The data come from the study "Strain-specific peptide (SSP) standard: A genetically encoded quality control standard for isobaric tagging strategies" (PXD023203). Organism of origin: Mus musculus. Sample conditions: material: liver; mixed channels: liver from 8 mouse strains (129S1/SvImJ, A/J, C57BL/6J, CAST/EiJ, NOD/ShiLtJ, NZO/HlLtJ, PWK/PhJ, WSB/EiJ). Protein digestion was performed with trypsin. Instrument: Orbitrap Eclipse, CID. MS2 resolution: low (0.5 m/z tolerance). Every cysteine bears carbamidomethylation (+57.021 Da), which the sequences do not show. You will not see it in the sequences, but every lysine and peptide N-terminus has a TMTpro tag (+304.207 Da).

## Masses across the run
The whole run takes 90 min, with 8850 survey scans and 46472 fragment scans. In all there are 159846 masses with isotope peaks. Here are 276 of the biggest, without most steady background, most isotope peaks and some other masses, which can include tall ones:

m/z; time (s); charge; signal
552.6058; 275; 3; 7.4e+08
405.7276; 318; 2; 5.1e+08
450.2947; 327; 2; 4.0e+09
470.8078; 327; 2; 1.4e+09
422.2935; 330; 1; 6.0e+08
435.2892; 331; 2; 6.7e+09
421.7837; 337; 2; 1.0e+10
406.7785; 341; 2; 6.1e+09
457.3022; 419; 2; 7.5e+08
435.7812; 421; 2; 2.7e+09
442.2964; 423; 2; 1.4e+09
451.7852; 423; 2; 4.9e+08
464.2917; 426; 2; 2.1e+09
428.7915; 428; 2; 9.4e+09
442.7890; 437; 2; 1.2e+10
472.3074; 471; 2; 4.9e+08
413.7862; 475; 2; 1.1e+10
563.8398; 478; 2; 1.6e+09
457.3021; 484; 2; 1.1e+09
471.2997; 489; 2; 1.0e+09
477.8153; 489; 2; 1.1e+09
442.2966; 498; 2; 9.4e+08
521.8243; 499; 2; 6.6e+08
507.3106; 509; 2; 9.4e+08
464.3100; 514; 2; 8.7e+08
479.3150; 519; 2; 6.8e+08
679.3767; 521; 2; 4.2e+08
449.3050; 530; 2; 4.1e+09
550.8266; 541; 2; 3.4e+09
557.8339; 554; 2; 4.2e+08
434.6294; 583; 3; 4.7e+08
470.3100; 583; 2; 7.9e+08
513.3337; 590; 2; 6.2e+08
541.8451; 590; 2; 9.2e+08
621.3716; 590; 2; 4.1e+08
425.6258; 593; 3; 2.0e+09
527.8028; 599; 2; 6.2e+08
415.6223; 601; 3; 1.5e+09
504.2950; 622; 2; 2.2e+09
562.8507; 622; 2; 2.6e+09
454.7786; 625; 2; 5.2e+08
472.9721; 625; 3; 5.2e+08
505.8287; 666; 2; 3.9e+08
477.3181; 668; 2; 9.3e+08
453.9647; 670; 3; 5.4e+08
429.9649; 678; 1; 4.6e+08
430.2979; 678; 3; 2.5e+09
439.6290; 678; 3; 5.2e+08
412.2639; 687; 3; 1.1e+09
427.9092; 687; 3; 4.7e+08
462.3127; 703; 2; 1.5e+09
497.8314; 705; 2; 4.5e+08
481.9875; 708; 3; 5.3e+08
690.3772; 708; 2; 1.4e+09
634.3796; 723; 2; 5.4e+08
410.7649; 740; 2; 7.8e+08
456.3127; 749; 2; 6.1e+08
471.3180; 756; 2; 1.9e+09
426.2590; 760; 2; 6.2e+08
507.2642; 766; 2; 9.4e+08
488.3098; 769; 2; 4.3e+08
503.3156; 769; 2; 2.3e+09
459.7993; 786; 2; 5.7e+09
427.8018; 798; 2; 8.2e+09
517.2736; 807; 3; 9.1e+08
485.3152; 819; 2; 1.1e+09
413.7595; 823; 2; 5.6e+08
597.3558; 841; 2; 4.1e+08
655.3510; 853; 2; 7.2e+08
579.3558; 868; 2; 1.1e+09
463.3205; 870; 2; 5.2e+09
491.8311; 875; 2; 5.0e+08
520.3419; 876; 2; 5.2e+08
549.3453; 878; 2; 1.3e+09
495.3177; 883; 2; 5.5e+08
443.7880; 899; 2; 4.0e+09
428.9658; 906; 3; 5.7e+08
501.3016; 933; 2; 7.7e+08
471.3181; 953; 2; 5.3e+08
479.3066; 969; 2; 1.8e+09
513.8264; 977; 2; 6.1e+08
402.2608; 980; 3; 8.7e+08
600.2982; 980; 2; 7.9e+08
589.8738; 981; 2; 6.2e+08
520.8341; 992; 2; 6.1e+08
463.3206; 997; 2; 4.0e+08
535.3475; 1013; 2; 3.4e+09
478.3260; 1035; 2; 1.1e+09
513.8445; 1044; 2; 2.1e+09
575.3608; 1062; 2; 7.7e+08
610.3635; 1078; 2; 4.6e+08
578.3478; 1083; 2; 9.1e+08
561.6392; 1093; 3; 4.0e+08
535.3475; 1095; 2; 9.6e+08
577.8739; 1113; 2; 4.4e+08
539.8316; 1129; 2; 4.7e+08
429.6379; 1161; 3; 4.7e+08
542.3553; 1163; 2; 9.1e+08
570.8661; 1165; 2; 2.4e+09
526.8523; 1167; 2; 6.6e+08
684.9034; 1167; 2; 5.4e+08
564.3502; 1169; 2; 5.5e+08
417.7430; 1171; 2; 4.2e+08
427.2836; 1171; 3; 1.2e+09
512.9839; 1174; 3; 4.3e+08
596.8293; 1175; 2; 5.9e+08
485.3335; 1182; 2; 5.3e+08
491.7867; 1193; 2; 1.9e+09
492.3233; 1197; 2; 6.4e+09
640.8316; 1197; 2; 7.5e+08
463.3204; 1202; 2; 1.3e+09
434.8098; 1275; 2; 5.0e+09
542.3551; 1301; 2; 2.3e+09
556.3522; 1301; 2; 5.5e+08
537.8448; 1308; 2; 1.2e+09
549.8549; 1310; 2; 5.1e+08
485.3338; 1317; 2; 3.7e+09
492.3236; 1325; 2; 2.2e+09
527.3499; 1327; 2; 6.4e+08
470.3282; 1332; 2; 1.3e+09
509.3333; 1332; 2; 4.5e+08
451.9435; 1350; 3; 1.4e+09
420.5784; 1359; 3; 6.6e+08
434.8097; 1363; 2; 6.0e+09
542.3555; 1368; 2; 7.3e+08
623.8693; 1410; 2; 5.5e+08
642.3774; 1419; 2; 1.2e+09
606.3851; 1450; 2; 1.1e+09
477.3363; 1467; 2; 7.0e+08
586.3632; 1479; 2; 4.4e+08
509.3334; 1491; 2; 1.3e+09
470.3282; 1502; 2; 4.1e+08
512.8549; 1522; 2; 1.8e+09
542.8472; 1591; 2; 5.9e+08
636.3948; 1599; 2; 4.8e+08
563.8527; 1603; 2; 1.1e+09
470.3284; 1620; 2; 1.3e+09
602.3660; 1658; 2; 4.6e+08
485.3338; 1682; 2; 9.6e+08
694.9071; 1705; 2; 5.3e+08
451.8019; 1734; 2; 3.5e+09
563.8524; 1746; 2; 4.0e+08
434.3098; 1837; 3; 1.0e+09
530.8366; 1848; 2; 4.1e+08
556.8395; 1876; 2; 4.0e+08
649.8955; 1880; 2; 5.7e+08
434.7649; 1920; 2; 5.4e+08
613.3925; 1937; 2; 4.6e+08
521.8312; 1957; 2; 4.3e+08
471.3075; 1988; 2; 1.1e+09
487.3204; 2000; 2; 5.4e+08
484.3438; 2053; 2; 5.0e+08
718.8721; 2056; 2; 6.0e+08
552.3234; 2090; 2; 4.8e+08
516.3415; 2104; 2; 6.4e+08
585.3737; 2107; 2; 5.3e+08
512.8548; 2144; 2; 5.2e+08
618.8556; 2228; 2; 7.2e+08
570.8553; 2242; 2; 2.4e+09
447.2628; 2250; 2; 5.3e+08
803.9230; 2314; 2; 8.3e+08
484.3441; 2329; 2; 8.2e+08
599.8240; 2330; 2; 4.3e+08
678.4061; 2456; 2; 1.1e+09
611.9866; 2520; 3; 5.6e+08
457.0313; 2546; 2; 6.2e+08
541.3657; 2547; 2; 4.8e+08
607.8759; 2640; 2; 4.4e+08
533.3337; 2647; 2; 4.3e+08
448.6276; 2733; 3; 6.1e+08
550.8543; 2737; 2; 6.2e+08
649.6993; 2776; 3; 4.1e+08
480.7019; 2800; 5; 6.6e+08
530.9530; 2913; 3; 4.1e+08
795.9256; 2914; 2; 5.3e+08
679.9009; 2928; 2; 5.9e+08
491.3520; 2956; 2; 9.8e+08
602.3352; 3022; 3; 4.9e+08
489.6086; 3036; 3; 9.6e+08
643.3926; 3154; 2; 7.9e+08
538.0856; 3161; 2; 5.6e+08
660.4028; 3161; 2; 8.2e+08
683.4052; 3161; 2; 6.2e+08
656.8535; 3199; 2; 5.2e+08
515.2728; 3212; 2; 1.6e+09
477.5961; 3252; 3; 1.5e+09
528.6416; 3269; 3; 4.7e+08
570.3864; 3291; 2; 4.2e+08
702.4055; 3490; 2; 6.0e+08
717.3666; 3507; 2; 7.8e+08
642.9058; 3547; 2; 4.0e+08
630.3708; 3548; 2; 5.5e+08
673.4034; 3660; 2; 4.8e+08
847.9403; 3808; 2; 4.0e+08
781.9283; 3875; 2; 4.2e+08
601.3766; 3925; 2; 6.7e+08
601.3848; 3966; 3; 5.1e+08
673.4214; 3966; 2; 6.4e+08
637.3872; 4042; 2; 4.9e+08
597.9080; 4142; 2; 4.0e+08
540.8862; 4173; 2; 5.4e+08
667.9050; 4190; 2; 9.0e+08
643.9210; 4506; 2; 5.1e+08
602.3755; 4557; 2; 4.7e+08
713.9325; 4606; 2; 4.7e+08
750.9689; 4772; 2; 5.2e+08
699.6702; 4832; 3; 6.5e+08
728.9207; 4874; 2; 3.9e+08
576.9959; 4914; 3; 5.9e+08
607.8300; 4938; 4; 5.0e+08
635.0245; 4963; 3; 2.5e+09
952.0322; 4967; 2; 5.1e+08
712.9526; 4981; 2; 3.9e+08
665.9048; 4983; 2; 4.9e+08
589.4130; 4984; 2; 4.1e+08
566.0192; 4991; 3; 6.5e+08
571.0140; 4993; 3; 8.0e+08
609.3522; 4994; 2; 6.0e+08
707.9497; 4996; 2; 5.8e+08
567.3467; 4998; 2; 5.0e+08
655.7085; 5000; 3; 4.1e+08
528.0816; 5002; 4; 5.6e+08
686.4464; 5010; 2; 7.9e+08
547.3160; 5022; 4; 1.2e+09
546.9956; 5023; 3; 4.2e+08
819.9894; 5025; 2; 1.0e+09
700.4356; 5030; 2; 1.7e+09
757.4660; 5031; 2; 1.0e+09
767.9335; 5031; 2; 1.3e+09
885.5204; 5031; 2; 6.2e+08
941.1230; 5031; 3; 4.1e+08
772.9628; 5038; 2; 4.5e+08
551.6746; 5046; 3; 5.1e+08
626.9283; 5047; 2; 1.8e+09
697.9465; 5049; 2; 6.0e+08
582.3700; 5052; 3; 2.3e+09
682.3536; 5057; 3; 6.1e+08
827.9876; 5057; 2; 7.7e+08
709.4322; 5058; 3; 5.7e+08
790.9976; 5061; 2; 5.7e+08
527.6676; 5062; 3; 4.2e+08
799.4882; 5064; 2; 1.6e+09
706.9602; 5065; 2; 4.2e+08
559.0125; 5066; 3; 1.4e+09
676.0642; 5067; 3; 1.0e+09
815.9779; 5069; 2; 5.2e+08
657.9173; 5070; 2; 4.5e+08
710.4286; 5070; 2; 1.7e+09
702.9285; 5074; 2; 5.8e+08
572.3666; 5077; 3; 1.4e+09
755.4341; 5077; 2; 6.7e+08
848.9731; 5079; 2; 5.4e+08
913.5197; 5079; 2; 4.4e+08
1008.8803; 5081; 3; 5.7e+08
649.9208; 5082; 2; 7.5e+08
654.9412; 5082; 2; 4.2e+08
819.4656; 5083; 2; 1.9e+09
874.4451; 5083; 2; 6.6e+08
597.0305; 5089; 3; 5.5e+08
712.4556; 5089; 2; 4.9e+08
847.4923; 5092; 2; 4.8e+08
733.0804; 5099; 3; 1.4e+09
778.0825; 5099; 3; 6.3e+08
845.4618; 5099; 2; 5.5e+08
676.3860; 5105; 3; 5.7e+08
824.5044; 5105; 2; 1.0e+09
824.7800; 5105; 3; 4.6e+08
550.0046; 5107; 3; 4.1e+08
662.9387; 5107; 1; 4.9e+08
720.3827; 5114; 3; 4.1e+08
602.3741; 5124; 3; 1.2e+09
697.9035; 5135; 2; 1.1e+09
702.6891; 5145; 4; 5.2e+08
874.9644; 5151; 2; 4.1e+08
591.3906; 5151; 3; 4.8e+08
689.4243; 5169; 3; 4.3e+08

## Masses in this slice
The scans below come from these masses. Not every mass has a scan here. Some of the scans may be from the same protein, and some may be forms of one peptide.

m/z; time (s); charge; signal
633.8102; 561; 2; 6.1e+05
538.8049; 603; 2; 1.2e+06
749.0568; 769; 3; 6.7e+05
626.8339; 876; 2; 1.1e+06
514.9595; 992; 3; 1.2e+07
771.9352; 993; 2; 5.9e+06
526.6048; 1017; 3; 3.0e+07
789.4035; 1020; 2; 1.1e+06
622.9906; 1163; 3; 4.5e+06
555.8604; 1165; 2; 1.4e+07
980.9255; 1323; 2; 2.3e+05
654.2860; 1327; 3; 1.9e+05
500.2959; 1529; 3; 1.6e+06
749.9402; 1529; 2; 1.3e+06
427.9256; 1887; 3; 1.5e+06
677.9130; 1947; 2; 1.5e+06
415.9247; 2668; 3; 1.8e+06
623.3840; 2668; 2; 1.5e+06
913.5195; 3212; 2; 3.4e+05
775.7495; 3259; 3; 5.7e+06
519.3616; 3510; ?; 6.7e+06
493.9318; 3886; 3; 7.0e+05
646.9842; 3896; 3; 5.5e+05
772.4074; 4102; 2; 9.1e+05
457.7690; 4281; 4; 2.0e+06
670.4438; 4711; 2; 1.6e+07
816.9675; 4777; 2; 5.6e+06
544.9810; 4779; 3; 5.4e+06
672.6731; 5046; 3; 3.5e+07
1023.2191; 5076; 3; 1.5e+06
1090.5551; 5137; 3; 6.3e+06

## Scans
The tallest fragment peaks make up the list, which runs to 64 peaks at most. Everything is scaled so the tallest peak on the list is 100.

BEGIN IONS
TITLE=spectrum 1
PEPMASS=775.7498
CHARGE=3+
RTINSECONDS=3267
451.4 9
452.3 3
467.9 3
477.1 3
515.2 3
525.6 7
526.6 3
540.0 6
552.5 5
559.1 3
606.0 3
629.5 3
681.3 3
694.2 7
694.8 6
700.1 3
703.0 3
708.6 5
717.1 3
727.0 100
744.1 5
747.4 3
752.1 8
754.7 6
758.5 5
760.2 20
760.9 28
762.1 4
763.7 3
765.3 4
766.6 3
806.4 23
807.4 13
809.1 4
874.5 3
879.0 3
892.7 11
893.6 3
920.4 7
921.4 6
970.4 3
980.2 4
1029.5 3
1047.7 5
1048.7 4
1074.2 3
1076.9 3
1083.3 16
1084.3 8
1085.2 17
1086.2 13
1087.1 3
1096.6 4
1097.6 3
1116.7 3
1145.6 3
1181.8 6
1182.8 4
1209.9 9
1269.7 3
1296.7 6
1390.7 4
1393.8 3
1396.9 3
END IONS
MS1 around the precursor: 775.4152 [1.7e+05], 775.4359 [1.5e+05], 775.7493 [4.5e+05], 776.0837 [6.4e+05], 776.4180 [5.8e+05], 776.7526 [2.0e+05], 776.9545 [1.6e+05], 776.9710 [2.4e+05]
Peak annotations:
| m/z | ion |
|---|---|
| 451.4 | y1 |
| 552.5 | y2 |
| 892.7 | y5 |
| 1116.7 | y7 |
| 1096.6 | b8 |
| 1209.9 | b9 |
| 1296.7 | b10 |
| 452.3 | y1 isotope |
| 893.6 | y5 isotope |
| 1097.6 | b8 isotope |
Shortlist:
1) ASGNYAT(fo)VISHNPETK (50%)
2) AS(fo)GNYATVISHNPETK (30%)
The doubt is over which residue is modified.
From: Large ribosomal subunit protein uL2 (Rpl8, P62918), if the peptide is right

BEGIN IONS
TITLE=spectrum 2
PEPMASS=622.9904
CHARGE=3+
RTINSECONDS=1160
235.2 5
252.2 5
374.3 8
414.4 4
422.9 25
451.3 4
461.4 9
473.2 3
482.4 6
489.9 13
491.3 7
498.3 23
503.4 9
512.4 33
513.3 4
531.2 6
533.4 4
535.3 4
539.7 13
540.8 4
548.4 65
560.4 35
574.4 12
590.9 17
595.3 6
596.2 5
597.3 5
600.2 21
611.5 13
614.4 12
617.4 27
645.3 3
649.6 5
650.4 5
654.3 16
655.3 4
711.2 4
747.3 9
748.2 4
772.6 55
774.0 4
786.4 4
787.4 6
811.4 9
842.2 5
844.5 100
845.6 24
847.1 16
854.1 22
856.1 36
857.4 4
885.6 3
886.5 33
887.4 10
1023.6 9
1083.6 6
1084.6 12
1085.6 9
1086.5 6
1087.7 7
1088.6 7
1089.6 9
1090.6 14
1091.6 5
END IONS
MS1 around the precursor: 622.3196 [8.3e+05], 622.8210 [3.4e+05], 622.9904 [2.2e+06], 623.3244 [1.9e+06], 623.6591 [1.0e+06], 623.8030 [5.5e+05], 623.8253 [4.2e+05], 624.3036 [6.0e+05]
Peak annotations:
| m/z | ion |
|---|---|
| 374.3 | y4 |
| 473.2 | y5 |
| 844.5 | y8 |
| 422.9 | y8^2+ |
| 491.3 | y9^2+ |
| 548.4 | y10^2+ |
| 654.3 | y12^2+ |
| 461.4 | b2 |
| 560.4 | b3 |
| 772.6 | b5 |
| 886.5 | b6 |
| 1023.6 | b7 |
| 512.4 | b7^2+ |
| 811.4 | b13^2+ |
| 847.1 | b14^2+ |
| 645.3 | y12-18^2+ |
| 503.4 | b7-18^2+ |
| 747.3 | y7 or b11^2+ |
| 617.4 | precursor-18^3+ |
| 845.6 | y8 isotope |
| 887.4 | b6 isotope |
Shortlist:
1) GVVPDNHPNCVGAAR (99%)
From: 2-hydroxyacyl-CoA lyase 1 (Hacl1, Q9QXE0)

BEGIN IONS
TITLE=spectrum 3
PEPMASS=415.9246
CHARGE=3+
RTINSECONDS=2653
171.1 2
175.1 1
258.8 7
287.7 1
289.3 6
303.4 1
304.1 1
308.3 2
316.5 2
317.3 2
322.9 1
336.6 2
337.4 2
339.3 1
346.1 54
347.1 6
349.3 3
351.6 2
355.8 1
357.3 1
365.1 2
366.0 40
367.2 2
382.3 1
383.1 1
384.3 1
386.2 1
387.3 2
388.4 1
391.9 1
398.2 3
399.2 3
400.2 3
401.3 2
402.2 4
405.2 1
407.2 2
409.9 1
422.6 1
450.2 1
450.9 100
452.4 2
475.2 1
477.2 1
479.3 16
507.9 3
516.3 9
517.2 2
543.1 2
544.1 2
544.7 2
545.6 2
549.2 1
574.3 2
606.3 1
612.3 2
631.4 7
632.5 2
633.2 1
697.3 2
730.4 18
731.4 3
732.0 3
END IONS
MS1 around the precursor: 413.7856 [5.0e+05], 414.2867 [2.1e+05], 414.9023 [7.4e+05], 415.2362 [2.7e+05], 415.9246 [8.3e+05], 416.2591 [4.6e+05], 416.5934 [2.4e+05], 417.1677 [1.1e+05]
Peak annotations:
| m/z | ion |
|---|---|
| 346.1 | y4 |
| 516.3 | y6 |
| 258.8 | y6^2+ |
| 631.4 | b4 |
| 730.4 | b5 |
| 366.0 | b5^2+ |
| 450.9 | b7^2+ |
| 479.3 | b8^2+ |
| 507.9 | b9^2+ |
| 400.2 | y5-17 |
| 517.2 | y6 isotope |
| 632.5 | b4 isotope |
| 731.4 | b5 isotope |
Shortlist:
1) AVVGVVAGGGR (99%)
From: Large ribosomal subunit protein uL2 (Rpl8, P62918)

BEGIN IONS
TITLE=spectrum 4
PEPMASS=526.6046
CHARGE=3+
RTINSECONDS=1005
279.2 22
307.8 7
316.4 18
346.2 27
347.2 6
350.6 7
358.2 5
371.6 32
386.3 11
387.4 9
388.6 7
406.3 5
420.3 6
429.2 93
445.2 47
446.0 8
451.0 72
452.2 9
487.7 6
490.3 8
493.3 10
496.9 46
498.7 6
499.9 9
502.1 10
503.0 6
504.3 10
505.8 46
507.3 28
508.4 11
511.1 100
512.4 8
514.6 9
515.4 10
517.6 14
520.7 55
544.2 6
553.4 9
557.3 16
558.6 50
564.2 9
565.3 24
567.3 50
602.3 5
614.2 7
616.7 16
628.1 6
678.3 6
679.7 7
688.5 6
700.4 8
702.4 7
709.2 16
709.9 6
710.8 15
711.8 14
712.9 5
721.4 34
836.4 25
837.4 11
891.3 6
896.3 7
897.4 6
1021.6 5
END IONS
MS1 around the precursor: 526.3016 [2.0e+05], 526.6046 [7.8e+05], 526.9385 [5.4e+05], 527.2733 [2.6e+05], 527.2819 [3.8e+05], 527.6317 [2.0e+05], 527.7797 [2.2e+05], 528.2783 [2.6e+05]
Peak annotations:
| m/z | ion |
|---|---|
| 346.2 | y3 |
| 445.2 | y4 |
| 721.4 | y6 |
| 836.4 | y7 |
| 1021.6 | y9 |
| 557.3 | b2 |
| 279.2 | b2^2+ |
| 307.8 | b3^2+ |
| 371.6 | b4^2+ |
| 429.2 | b5^2+ |
| 567.3 | b7^2+ |
| 616.7 | b8^2+ |
| 702.4 | b10^2+ |
| 511.1 | b6^2+ or y9^2+ |
| 520.7 | precursor-18^3+ |
| 837.4 | y7 isotope |
Shortlist:
1) S(fo)HGQDYLVGNR (90%)
From: Glutathione S-transferase A3 (Gsta3, P30115) (or a close relative)

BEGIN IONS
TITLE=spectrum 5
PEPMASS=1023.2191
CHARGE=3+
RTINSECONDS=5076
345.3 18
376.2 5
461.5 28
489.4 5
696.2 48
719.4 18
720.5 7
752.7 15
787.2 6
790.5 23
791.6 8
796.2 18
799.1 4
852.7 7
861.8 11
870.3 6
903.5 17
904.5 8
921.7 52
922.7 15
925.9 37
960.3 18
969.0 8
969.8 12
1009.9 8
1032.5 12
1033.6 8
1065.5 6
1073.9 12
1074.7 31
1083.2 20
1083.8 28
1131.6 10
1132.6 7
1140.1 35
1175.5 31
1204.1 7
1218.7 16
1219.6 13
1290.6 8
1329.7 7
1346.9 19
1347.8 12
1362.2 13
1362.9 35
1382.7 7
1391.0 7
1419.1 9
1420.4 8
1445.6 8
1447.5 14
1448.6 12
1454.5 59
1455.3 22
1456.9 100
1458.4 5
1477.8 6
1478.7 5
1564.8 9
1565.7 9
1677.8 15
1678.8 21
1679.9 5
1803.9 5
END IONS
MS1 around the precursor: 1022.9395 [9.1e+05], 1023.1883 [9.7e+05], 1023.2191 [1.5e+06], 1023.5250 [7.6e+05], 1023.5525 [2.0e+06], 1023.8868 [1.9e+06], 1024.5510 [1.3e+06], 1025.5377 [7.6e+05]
Peak annotations:
| m/z | ion |
|---|---|
| 345.3 | y3 |
| 719.4 | y7 |
| 790.5 | y8 |
| 903.5 | y9 |
| 1032.5 | y10 |
| 1131.6 | y11 |
| 1218.7 | y12 |
| 1477.8 | y14 |
| 1564.8 | y15 |
| 1677.8 | y16 |
| 1290.6 | y21^2+ |
| 1346.9 | y22^2+ |
| 376.2 | b1 |
| 489.4 | b2 |
| 921.7 | b3 |
| 696.2 | b7^2+ |
| 752.7 | b8^2+ |
| 796.2 | b9^2+ |
| 861.8 | b10^2+ |
| 925.9 | b11^2+ |
| 969.0 | b12^2+ |
| 1083.2 | b14^2+ |
| 1140.1 | b15^2+ |
| 1175.5 | b16^2+ |
| 1204.1 | b17^2+ |
| 1362.2 | b20^2+ |
| 1447.5 | b22^2+ |
| 1329.7 | y13-17 |
| 461.5 | b3^2+ or a2 |
| 1073.9 | y20^2+ or b14-18^2+ |
| 720.5 | y7 isotope |
| 791.6 | y8 isotope |
| 904.5 | y9 isotope |
| 922.7 | b3 isotope |
| 1033.6 | y10 isotope |
| 1132.6 | y11 isotope |
| 1219.6 | y12 isotope |
| 1478.7 | y14 isotope |
| 1565.7 | y15 isotope |
Shortlist:
1) ALKPPCDLSMQSVEIAGTTDGIR (99%)
From: Long-chain-fatty-acid--CoA ligase 1 (Acsl1, P41216)

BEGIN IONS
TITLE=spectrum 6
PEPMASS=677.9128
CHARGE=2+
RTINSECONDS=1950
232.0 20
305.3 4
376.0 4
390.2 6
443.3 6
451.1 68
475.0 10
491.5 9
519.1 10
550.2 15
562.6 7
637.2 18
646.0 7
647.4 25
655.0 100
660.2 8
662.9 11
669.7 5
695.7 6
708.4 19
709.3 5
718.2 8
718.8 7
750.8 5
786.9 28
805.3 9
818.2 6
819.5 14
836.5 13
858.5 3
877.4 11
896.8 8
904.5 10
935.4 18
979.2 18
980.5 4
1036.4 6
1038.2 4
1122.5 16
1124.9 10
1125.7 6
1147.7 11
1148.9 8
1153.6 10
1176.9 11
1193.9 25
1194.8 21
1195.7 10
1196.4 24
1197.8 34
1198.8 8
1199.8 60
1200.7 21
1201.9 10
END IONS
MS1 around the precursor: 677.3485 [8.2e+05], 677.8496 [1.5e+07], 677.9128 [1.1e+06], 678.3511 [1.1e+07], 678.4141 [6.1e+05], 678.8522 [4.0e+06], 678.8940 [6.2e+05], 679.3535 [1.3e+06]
Peak annotations:
| m/z | ion |
|---|---|
| 451.1 | y1 |
| 550.2 | y2 |
| 637.2 | y3 |
| 708.4 | y4 |
| 979.2 | y7 |
| 376.0 | b1 |
| 647.4 | b4 |
| 718.2 | b5 |
| 805.3 | b6 |
| 904.5 | b7 |
| 709.3 | y4 isotope |
Shortlist:
1) ASPSASVK (90%)
2) ASDNLVK (5%)
Another sequence also explains some of the peaks.
From: Zinc finger and BTB domain containing 21 (Zbtb21, E9Q444)

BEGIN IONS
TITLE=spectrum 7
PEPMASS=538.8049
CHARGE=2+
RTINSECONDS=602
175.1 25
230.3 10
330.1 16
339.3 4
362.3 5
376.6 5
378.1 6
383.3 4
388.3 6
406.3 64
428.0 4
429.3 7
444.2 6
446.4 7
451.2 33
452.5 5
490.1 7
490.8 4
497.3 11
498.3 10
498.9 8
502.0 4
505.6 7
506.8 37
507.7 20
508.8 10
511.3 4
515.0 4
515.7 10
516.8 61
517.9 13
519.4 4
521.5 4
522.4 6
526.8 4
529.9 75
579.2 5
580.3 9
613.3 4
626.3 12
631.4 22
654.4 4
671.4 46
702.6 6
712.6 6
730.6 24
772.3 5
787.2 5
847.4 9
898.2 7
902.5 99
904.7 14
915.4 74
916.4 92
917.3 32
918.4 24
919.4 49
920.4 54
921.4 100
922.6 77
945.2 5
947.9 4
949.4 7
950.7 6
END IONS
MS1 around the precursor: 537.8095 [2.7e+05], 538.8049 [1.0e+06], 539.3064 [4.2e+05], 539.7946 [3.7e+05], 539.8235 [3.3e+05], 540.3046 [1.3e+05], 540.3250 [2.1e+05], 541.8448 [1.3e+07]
Peak annotations:
| m/z | ion |
|---|---|
| 175.1 | y1 |
| 446.4 | y4 |
| 671.4 | y6 |
| 406.3 | b1 |
| 631.4 | b3 |
| 730.6 | b4 |
| 902.5 | b6 |
| 330.1 | y3-17 |
| 429.3 | y4-17 |
| 654.4 | y6-17 |
| 529.9 | precursor-18^2+ |
Shortlist:
1) TPQVGDR (55%)
From: Cell division cycle and apoptosis regulator protein 1 (Ccar1, Q8CH18), if the peptide is right

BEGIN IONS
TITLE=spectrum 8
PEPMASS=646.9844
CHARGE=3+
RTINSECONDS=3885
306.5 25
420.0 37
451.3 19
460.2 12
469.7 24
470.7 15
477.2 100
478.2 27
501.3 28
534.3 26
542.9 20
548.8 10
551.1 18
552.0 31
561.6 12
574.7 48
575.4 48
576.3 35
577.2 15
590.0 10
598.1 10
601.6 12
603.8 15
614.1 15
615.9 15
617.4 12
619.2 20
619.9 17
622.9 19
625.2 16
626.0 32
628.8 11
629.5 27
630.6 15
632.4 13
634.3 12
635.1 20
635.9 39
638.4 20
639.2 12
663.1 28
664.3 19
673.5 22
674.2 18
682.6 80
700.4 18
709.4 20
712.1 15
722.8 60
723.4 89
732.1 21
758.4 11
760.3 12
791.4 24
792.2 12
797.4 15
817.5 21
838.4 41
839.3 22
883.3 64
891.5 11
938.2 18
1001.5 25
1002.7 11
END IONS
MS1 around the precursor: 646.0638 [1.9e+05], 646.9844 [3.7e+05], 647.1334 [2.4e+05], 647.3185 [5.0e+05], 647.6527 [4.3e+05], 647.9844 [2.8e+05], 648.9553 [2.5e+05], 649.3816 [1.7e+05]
Peak annotations:
| m/z | ion |
|---|---|
| 420.0 | y3 |
| 477.2 | y4 |
| 576.3 | y5 |
| 791.4 | y7 |
| 469.7 | y8^2+ |
| 551.1 | y9^2+ |
| 615.9 | y10^2+ |
| 638.4 | b3 |
| 709.4 | b4 |
| 838.4 | b5 |
| 1001.5 | b6 |
| 574.7 | b7^2+ |
| 682.6 | b9^2+ |
| 732.1 | b10^2+ |
| 760.3 | b11^2+ |
| 817.5 | b12^2+ |
| 883.3 | b13^2+ |
| 460.2 | y4-17 |
| 673.5 | b9-18^2+ |
| 722.8 | b10-18^2+ |
| 478.2 | y4 isotope |
| 577.2 | y5 isotope |
| 792.2 | y7 isotope |
| 839.3 | b5 isotope |
Shortlist:
1) YLGAEYM(ox)QSVGNMR (99%)
From: Serotransferrin (Tf, Q921I1)

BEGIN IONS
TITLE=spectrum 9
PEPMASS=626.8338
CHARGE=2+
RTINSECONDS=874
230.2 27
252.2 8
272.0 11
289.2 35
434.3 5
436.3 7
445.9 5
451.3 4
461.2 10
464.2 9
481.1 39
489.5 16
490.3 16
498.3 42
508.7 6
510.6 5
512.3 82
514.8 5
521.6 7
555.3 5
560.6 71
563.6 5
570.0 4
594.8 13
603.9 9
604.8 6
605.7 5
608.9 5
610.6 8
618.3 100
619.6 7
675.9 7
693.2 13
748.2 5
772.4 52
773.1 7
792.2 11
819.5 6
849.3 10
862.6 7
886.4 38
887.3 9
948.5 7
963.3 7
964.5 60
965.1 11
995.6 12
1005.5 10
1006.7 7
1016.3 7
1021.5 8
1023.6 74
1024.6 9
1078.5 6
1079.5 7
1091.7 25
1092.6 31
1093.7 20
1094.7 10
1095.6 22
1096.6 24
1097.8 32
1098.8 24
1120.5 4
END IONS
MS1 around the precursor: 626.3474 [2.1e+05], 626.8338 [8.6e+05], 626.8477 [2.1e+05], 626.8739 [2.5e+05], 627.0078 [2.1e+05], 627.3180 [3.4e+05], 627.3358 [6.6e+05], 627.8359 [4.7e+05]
Against scan 2, the neutral mass is about 614.30 Da lighter. Shared peaks include that scan's b2, b3, b5, b6, b7 and b7^2+. Shifted by that mass: scan 2's y8 to 230.2 (y2 here).
Peak annotations:
| m/z | ion |
|---|---|
| 230.2 | y2 |
| 481.1 | y4 |
| 693.2 | y6 |
| 792.2 | y7 |
| 461.2 | b2 |
| 560.6 | b3 |
| 772.4 | b5 |
| 886.4 | b6 |
| 1023.6 | b7 |
| 512.3 | b7^2+ |
| 1120.5 | b8 |
| 464.2 | y4-17 |
| 1005.5 | b7-18 |
| 995.6 | a7 |
| 618.3 | precursor-18^2+ |
| 887.3 | b6 isotope |
| 1006.7 | b7-18 isotope |
| 1024.6 | b7 isotope |
Shortlist:
1) GVVPDNHPN (99%)
From: 2-hydroxyacyl-CoA lyase 1 (Hacl1, Q9QXE0)

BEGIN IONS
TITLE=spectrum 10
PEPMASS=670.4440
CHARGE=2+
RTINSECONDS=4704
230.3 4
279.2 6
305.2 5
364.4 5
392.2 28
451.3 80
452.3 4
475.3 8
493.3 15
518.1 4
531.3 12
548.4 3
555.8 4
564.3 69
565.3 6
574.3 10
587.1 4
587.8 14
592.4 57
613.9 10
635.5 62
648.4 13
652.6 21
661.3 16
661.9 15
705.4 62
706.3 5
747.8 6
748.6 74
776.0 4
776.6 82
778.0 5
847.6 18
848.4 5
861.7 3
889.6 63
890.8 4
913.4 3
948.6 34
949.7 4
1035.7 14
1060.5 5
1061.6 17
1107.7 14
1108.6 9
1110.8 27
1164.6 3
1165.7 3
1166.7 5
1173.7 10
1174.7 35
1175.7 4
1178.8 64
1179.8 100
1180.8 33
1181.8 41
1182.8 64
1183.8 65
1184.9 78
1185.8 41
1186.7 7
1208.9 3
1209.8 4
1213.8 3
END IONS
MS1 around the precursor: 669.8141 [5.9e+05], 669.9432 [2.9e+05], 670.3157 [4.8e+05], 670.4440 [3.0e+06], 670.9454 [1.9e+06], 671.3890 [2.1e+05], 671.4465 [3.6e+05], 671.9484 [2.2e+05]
Peak annotations:
| m/z | ion |
|---|---|
| 451.3 | y1 |
| 635.5 | y3 |
| 748.6 | y4 |
| 847.6 | y5 |
| 948.6 | y6 |
| 392.2 | b1 |
| 493.3 | b2 |
| 592.4 | b3 |
| 705.4 | b4 |
| 776.6 | b5 |
| 889.6 | b6 |
| 475.3 | b2-18 |
| 574.3 | b3-18 |
| 364.4 | a1 |
| 564.3 | y2 or a3 |
| 661.3 | precursor-18^2+ |
| 452.3 | y1 isotope |
| 706.3 | b4 isotope |
| 848.4 | y5 isotope |
| 890.8 | b6 isotope |
| 949.7 | y6 isotope |
Shortlist:
1) STVLALK (99%)
From: L-xylulose reductase (Dcxr, Q91X52)

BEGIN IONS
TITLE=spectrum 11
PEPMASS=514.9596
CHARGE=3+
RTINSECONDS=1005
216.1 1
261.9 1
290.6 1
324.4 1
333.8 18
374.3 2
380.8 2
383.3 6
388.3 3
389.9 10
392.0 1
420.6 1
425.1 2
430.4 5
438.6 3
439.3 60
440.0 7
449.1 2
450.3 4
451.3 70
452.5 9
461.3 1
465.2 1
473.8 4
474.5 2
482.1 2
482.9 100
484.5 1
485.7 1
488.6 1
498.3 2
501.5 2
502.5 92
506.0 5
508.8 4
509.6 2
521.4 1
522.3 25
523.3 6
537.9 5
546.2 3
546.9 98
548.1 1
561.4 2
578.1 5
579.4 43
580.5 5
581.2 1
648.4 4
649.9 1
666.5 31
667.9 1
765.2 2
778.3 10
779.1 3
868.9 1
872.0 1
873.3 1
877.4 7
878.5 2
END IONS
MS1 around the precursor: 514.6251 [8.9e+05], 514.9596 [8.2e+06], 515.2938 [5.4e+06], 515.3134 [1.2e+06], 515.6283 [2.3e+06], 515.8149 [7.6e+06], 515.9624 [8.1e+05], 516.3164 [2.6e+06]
Peak annotations:
| m/z | ion |
|---|---|
| 451.3 | y1 |
| 522.3 | y2 |
| 579.4 | y3 |
| 666.5 | y4 |
| 333.8 | y4^2+ |
| 383.3 | y5^2+ |
| 778.3 | b4 |
| 389.9 | b4^2+ |
| 877.4 | b5 |
| 439.3 | b5^2+ |
| 482.9 | b6^2+ |
| 546.9 | b8^2+ |
| 648.4 | y4-18 |
| 374.3 | y5-18^2+ |
| 473.8 | b6-18^2+ |
| 502.5 | b7-18^2+ |
| 537.9 | b8-18^2+ |
| 452.5 | y1 isotope |
| 523.3 | y2 isotope |
| 580.5 | y3 isotope |
| 779.1 | b4 isotope |
| 878.5 | b5 isotope |
Shortlist:
1) SEEQVSGAK (99%)
From: 2-hydroxyacyl-CoA lyase 1 (Hacl1, Q9QXE0)

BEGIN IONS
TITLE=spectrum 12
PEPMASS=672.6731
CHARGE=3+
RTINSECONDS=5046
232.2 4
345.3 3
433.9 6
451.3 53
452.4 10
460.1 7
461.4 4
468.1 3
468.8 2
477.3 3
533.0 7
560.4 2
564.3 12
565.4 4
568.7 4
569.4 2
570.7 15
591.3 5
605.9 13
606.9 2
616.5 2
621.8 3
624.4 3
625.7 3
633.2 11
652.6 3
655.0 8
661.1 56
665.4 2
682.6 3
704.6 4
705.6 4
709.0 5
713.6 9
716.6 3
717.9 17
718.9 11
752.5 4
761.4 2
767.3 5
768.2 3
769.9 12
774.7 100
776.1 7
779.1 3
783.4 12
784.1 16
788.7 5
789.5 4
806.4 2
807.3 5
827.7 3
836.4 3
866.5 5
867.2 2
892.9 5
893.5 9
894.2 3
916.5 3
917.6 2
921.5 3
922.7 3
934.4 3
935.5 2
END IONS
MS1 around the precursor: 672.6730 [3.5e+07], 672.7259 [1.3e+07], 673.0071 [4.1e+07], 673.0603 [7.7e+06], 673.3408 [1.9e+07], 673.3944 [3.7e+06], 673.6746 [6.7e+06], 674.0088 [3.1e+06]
Peak annotations:
| m/z | ion |
|---|---|
| 345.3 | y3 |
| 460.1 | y4 |
| 591.3 | y5 |
| 806.4 | y7 |
| 934.4 | y9 |
| 767.3 | b4 |
| 866.5 | b5 |
| 570.7 | b8^2+ |
| 605.9 | b9^2+ |
| 713.6 | b11^2+ |
| 769.9 | b12-18^2+ |
| 768.2 | b4 isotope |
Shortlist:
1) DSFIVSEGANTMDIGR (90%)
From: 2-hydroxyacyl-CoA lyase 1 (Hacl1, Q9QXE0)

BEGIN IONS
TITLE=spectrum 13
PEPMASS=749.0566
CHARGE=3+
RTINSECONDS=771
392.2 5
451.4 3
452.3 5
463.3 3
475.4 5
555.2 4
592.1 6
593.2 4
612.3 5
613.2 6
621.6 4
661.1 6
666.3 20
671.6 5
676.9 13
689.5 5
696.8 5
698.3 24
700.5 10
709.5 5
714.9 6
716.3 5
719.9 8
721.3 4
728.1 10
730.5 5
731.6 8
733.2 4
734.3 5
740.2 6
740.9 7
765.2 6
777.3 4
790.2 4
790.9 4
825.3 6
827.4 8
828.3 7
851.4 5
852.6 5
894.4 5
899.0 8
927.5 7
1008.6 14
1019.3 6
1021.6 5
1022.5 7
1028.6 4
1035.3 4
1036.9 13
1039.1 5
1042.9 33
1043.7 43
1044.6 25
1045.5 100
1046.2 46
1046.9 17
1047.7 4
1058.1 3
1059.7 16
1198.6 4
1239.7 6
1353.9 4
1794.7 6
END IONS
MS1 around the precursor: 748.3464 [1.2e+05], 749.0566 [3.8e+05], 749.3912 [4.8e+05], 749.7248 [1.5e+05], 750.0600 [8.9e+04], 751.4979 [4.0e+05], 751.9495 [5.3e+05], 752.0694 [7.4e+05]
Compared with scan 11, the neutral mass is about 702.29 Da heavier. Recurring here: scan 11's y1 and y4. Moved by the same mass, divided by the ion's charge: that scan's b4^2+ to 740.9 (b11^2+ here).
Peak annotations:
| m/z | ion |
|---|---|
| 451.4 | y1 |
| 666.3 | y4 |
| 1022.5 | y7 |
| 698.3 | y10^2+ |
| 827.4 | y13^2+ |
| 927.5 | y15^2+ |
| 392.2 | b1 |
| 463.3 | b2 |
| 851.4 | b6 |
| 612.3 | b9^2+ |
| 676.9 | b10^2+ |
| 740.9 | b11^2+ |
| 1794.7 | b15 |
Shortlist:
1) SAEGSDRSEEQVSGAK (99%)
From: 2-hydroxyacyl-CoA lyase 1 (Hacl1, Q9QXE0)

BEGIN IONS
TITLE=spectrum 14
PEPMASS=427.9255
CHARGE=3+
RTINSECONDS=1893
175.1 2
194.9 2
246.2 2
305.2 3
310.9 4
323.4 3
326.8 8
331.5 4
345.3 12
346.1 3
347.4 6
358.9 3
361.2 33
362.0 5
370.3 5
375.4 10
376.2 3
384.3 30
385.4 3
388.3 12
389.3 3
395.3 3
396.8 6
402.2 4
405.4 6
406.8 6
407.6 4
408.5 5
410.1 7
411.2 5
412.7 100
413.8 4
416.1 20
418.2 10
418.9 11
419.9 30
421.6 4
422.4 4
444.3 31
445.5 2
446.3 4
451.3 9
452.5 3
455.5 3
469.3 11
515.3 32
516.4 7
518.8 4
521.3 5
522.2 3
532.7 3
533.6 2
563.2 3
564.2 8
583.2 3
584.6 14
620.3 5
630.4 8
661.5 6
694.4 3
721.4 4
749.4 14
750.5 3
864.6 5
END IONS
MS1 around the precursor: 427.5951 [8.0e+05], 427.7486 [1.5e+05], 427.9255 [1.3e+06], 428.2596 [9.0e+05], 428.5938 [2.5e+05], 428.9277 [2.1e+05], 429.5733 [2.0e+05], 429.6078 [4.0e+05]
Peak annotations: none made
Shortlist: unknown

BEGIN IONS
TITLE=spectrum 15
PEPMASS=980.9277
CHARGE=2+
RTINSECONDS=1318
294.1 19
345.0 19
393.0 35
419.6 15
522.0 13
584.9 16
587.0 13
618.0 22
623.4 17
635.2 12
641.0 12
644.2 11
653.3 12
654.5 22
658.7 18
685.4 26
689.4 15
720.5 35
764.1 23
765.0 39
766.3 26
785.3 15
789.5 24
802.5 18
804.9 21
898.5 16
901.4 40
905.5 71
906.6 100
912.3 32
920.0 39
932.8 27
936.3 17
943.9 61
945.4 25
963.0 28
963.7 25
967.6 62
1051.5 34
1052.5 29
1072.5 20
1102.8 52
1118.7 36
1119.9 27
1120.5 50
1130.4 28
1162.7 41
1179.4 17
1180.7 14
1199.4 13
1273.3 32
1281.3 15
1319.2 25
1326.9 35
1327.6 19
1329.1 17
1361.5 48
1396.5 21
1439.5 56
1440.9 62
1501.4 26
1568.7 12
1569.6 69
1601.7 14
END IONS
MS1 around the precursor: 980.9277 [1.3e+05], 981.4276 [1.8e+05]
Peak annotations:
| m/z | ion |
|---|---|
| 393.0 | y4 |
| 522.0 | y5 |
| 635.2 | y6 |
| 764.1 | y7 |
| 1179.4 | y11 |
| 1569.6 | y15 |
| 653.3 | b4 |
| 1439.5 | b11 |
| 1568.7 | b12 |
| 1051.5 | b8-18 |
Shortlist:
1) SSSSEEASQELESDDG (90%)
From: PTB-containing, cubilin and LRP1-interacting protein (Pid1, Q3UBG2)

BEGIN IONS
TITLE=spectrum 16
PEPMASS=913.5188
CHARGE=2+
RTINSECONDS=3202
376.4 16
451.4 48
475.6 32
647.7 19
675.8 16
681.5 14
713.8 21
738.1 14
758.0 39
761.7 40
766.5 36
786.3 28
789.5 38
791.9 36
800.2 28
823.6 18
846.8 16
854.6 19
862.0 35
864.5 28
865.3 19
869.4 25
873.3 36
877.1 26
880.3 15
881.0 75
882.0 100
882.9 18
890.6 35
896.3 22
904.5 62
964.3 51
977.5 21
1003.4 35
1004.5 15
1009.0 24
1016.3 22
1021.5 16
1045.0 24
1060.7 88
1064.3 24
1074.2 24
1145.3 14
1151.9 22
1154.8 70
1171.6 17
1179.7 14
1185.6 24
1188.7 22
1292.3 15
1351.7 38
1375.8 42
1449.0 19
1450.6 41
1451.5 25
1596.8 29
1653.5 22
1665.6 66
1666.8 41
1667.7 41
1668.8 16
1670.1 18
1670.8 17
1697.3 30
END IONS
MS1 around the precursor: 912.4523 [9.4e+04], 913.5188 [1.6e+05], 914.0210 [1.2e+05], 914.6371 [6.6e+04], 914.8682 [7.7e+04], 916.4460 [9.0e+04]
Peak annotations:
| m/z | ion |
|---|---|
| 451.4 | y1 |
| 647.7 | y3 |
| 1003.4 | y7 |
| 1060.7 | y8 |
| 1188.7 | y9 |
| 1351.7 | y10 |
| 1450.6 | y11 |
| 376.4 | b1 |
| 475.6 | b2 |
| 766.5 | b4 |
| 823.6 | b5 |
| 977.5 | b7 |
| 1179.7 | b9 |
| 1375.8 | b11 |
| 1171.6 | y9-17 |
| 904.5 | precursor-18^2+ |
| 1004.5 | y7 isotope |
| 1451.5 | y11 isotope |
Shortlist:
1) AVYQGPGSS(fo)PVK (65%)
2) AVYQGPGS(fo)SPVK (20%)
The doubt is over which residue is modified.
From: Catechol O-methyltransferase (Comt, O88587)

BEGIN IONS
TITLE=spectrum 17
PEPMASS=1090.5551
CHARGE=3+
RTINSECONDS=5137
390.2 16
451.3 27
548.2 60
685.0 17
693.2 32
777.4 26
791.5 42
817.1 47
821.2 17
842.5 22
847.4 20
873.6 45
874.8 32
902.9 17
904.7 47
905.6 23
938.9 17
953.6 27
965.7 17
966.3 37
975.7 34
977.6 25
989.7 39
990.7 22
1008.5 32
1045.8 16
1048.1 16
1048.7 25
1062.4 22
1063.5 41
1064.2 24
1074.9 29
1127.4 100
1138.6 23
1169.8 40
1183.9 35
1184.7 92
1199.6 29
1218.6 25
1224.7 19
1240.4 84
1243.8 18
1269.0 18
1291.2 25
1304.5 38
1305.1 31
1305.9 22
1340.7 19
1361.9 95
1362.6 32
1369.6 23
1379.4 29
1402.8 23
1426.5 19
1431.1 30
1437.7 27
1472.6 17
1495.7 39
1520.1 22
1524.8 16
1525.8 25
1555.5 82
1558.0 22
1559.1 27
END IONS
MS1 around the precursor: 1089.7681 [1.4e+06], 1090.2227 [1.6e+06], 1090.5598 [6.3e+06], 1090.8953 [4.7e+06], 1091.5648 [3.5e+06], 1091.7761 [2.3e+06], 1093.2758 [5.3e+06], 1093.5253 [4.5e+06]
Peak annotations:
| m/z | ion |
|---|---|
| 451.3 | y1 |
| 548.2 | y2 |
| 791.5 | y4 |
| 904.7 | y5 |
| 1437.7 | y10 |
| 1524.8 | y11 |
| 953.6 | y14^2+ |
| 1008.5 | b6 |
| 1495.7 | b10 |
| 817.1 | b11^2+ |
| 873.6 | b12^2+ |
| 1063.5 | b15^2+ |
| 1127.4 | b17^2+ |
| 1183.9 | b18^2+ |
| 1240.4 | b19^2+ |
| 1304.5 | b20^2+ |
| 1361.9 | b21^2+ |
| 989.7 | b14-18^2+ |
| 905.6 | y5 isotope |
Shortlist:
1) SPWSMDENLMHISYEAGILENPK (99%)
From: Argininosuccinate synthase (Ass1, P16460)

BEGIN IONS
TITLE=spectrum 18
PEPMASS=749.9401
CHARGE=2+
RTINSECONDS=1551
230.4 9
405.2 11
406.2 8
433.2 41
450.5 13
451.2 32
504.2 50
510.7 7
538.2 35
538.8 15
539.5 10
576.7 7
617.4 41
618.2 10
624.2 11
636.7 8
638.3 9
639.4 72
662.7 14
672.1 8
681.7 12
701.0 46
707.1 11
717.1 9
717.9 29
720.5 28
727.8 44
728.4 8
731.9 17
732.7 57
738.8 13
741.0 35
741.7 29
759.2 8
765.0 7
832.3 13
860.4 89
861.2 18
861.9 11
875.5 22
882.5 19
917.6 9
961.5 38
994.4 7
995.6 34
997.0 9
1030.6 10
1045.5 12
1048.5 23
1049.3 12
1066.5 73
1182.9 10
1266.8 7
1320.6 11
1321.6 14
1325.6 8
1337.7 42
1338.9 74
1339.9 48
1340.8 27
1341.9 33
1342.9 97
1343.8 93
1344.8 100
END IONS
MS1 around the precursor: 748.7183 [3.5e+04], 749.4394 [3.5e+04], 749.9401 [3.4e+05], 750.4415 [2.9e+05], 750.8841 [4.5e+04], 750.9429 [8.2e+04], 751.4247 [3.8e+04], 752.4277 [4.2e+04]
Peak annotations:
| m/z | ion |
|---|---|
| 451.2 | y1 |
| 538.2 | y2 |
| 639.4 | y3 |
| 882.5 | y5 |
| 995.6 | y6 |
| 1066.5 | y7 |
| 433.2 | b1 |
| 504.2 | b2 |
| 617.4 | b3 |
| 860.4 | b5 |
| 961.5 | b6 |
| 1048.5 | b7 |
| 728.4 | b4-17 |
| 1030.6 | b7-18 |
| 405.2 | a1 |
| 741.0 | precursor-18^2+ |
| 741.7 | precursor-17^2+ |
Shortlist:
1) QALQDTSK (99%)
From: 2-hydroxyacyl-CoA lyase 1 (Hacl1, Q9QXE0)

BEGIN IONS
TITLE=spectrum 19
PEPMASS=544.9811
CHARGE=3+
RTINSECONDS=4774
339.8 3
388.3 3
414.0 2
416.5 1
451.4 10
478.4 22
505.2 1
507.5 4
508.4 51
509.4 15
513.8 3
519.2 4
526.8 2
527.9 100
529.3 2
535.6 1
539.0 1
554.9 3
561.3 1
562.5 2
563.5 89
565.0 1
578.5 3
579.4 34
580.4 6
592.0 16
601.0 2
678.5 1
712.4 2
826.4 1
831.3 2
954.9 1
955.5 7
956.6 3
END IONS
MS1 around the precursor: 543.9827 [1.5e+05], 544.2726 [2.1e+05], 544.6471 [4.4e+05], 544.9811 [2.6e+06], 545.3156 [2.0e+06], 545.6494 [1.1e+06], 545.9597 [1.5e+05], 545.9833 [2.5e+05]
Peak annotations:
| m/z | ion |
|---|---|
| 451.4 | y1 |
| 508.4 | y2 |
| 579.4 | y3 |
| 678.5 | y4 |
| 339.8 | y4^2+ |
| 955.5 | b5 |
| 478.4 | b5^2+ |
| 527.9 | b6^2+ |
| 563.5 | b7^2+ |
| 592.0 | b8^2+ |
| 509.4 | y2 isotope |
| 580.4 | y3 isotope |
| 956.6 | b5 isotope |
Shortlist:
1) MYLNEVAGK (99%)
From: Argininosuccinate synthase (Ass1, P16460)

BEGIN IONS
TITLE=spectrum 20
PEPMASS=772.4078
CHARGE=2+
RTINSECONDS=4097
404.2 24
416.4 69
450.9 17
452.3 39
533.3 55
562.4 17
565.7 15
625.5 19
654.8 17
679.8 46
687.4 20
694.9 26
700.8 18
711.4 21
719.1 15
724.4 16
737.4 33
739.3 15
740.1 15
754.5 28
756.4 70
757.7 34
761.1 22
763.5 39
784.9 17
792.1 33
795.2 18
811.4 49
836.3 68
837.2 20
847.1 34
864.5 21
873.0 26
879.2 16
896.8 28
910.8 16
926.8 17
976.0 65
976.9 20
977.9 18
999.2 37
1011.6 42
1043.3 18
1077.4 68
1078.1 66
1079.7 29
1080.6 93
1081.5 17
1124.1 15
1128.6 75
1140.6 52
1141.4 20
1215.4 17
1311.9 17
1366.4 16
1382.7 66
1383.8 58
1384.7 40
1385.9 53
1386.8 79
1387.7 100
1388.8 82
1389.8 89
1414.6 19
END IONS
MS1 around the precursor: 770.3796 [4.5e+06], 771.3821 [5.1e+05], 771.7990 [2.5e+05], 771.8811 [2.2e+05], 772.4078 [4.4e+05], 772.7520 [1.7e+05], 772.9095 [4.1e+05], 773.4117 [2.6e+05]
Peak annotations:
| m/z | ion |
|---|---|
| 416.4 | y4 |
| 864.5 | y8 |
| 1011.6 | y9 |
| 1140.6 | y10 |
| 404.2 | b1 |
| 533.3 | b2 |
| 737.4 | b4 |
| 836.3 | b5 |
| 1128.6 | b7 |
| 763.5 | precursor-18^2+ |
| 837.2 | b5 isotope |
| 1141.4 | y10 isotope |
Shortlist:
1) VEFGVYESGPR (99%)
From: Phosphoinositide 3-kinase adapter protein 1 (Pik3ap1, Q9EQ32)

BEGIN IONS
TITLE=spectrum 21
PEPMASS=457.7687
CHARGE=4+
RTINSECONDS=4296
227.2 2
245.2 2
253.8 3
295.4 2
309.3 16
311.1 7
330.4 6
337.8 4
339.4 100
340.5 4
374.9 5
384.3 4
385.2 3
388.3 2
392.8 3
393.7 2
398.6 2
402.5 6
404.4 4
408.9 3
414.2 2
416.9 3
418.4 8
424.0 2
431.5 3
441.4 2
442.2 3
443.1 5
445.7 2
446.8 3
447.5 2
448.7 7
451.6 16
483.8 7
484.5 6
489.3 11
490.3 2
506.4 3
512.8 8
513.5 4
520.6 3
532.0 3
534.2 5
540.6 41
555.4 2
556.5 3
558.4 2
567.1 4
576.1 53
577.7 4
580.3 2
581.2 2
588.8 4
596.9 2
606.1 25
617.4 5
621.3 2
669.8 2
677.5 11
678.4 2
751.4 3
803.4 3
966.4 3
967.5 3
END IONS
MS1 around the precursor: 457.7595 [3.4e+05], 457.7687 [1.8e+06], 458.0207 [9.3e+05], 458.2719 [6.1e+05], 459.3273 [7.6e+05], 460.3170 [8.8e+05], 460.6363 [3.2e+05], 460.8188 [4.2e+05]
Peak annotations:
| m/z | ion |
|---|---|
| 451.6 | y1 |
| 580.3 | y2 |
| 677.5 | y3 |
| 339.4 | y3^2+ |
| 431.5 | y5^2+ |
| 606.1 | y8^2+ |
| 418.4 | b1 |
| 489.3 | b2 |
| 617.4 | b3 |
| 309.3 | b3^2+ |
| 803.4 | b5 |
| 966.4 | b6 |
| 540.6 | b7^2+ |
| 576.1 | b8^2+ |
| 490.3 | b2 isotope |
| 678.4 | y3 isotope |
| 967.5 | b6 isotope |
Shortlist:
1) LAQGEYIAPEK via the M+1 peak (99%)
From: Long-chain-fatty-acid--CoA ligase 1 (Acsl1, P41216) (or a close relative)

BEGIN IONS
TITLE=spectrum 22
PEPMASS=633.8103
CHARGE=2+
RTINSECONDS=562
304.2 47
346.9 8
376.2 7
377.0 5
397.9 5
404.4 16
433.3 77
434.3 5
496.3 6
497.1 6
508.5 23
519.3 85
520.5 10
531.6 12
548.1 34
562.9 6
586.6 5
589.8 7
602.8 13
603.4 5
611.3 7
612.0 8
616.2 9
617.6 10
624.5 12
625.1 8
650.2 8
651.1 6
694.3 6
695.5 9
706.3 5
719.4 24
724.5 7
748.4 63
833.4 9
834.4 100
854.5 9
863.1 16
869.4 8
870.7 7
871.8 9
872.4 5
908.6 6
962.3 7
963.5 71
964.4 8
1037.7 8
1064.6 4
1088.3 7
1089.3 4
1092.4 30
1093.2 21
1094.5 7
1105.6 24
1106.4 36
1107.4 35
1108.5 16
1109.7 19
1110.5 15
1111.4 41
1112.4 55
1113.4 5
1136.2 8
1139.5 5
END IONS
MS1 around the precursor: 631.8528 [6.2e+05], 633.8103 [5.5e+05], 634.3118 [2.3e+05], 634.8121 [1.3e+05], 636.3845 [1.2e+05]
Peak annotations:
| m/z | ion |
|---|---|
| 304.2 | y2 |
| 433.3 | y3 |
| 548.1 | y4 |
| 748.4 | y6 |
| 863.1 | y7 |
| 404.4 | b1 |
| 519.3 | b2 |
| 719.4 | b4 |
| 834.4 | b5 |
| 963.5 | b6 |
| 1092.4 | b7 |
| 376.2 | a1 |
| 1064.6 | a7 |
| 434.3 | y3 isotope |
| 520.5 | b2 isotope |
| 964.4 | b6 isotope |
Shortlist:
1) VDAEDEER (99%)
From: Pre-rRNA-processing protein TSR1 homolog (Tsr1, Q5SWD9)

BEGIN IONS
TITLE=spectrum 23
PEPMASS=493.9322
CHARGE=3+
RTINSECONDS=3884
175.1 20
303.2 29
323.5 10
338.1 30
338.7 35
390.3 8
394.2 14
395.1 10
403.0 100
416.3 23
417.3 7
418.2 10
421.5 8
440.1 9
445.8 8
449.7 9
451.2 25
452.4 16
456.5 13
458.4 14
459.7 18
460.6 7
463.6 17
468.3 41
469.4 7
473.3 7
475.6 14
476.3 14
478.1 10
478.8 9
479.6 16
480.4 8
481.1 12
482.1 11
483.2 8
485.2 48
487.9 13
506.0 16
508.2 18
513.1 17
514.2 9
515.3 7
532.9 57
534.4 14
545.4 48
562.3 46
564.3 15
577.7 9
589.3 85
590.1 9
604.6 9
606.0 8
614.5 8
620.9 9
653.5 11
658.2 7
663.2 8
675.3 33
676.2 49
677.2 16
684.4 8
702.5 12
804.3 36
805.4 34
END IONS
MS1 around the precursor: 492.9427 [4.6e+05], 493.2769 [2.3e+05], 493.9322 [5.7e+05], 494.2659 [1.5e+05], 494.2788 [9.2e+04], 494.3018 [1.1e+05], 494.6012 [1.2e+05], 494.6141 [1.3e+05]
Peak annotations:
| m/z | ion |
|---|---|
| 175.1 | y1 |
| 303.2 | y2 |
| 416.3 | y3 |
| 545.4 | y4 |
| 676.2 | y5 |
| 338.7 | y5^2+ |
| 562.3 | b3 |
| 675.3 | b4 |
| 804.3 | b5 |
| 468.3 | b6^2+ |
| 532.9 | b7^2+ |
| 589.3 | b8^2+ |
| 653.5 | b9^2+ |
| 534.4 | a3 |
| 403.0 | b5^2+ or y6^2+ |
| 417.3 | y3 isotope |
| 677.2 | y5 isotope |
Shortlist:
1) AGEIEMELQR (99%)
From: Alanine aminotransferase 2 (Gpt2, Q8BGT5)

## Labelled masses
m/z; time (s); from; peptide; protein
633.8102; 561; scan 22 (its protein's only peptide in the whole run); VDAEDEER; Tsr1 (rests on one peptide)
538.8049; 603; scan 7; TPQVGDR (uncertain); Ccar1, if the peptide is right
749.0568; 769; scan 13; SAEGSDRSEEQVSGAK; Hacl1
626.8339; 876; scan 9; GVVPDNHPN; Hacl1
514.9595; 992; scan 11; SEEQVSGAK; Hacl1
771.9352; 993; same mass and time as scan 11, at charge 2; SEEQVSGAK; Hacl1
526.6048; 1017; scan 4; S(fo)HGQDYLVGNR; Gsta3 (or a close relative)
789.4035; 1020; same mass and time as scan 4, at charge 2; S(fo)HGQDYLVGNR; Gsta3 (or a close relative)
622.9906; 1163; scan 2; GVVPDNHPNCVGAAR; Hacl1
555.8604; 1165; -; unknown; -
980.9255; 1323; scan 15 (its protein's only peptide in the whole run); SSSSEEASQELESDDG; Pid1 (rests on one peptide)
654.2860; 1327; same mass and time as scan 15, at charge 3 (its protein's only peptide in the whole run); SSSSEEASQELESDDG; Pid1 (rests on one peptide)
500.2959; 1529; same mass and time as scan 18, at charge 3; QALQDTSK; Hacl1
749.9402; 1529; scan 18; QALQDTSK; Hacl1
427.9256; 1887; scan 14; unknown; -
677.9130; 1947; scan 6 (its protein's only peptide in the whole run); ASPSASVK; Zbtb21 (rests on one peptide)
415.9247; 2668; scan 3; AVVGVVAGGGR; Rpl8
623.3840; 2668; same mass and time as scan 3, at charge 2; AVVGVVAGGGR; Rpl8
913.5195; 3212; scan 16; AVYQGPGSS(fo)PVK (site uncertain); Comt
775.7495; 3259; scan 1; ASGNYAT(fo)VISHNPETK (only a guess); Rpl8, if the peptide is right
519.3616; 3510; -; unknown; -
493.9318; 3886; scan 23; AGEIEMELQR; Gpt2
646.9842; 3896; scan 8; YLGAEYM(ox)QSVGNMR; Tf
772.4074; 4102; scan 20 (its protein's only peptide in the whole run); VEFGVYESGPR; Pik3ap1 (rests on one peptide)
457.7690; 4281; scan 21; LAQGEYIAPEK via the M+1 peak; Acsl1 (or a close relative)
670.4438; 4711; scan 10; STVLALK; Dcxr
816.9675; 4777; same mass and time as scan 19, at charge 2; MYLNEVAGK; Ass1
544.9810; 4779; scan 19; MYLNEVAGK; Ass1
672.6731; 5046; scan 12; DSFIVSEGANTMDIGR; Hacl1
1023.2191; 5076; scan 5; ALKPPCDLSMQSVEIAGTTDGIR; Acsl1
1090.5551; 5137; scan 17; SPWSMDENLMHISYEAGILENPK; Ass1

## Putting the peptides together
- Scans 2, 9, 11, 12, 13 and 18: 6 peptides of 2-hydroxyacyl-CoA lyase 1 (Hacl1, Q9QXE0). These scans cover residues 6-21, 255-269, 394-409 and 547-554 of its 581 residues.
- Scans 5 and 21: 2 peptides of Long-chain-fatty-acid--CoA ligase 1 (Acsl1, P41216). These scans cover residues 50-72 and 563-573 of its 699 residues. 1 of the peptides could also come from a close relative.
- Scans 17 and 19: 2 peptides of Argininosuccinate synthase (Ass1, P16460). These scans cover residues 177-199 and 252-260 of its 412 residues.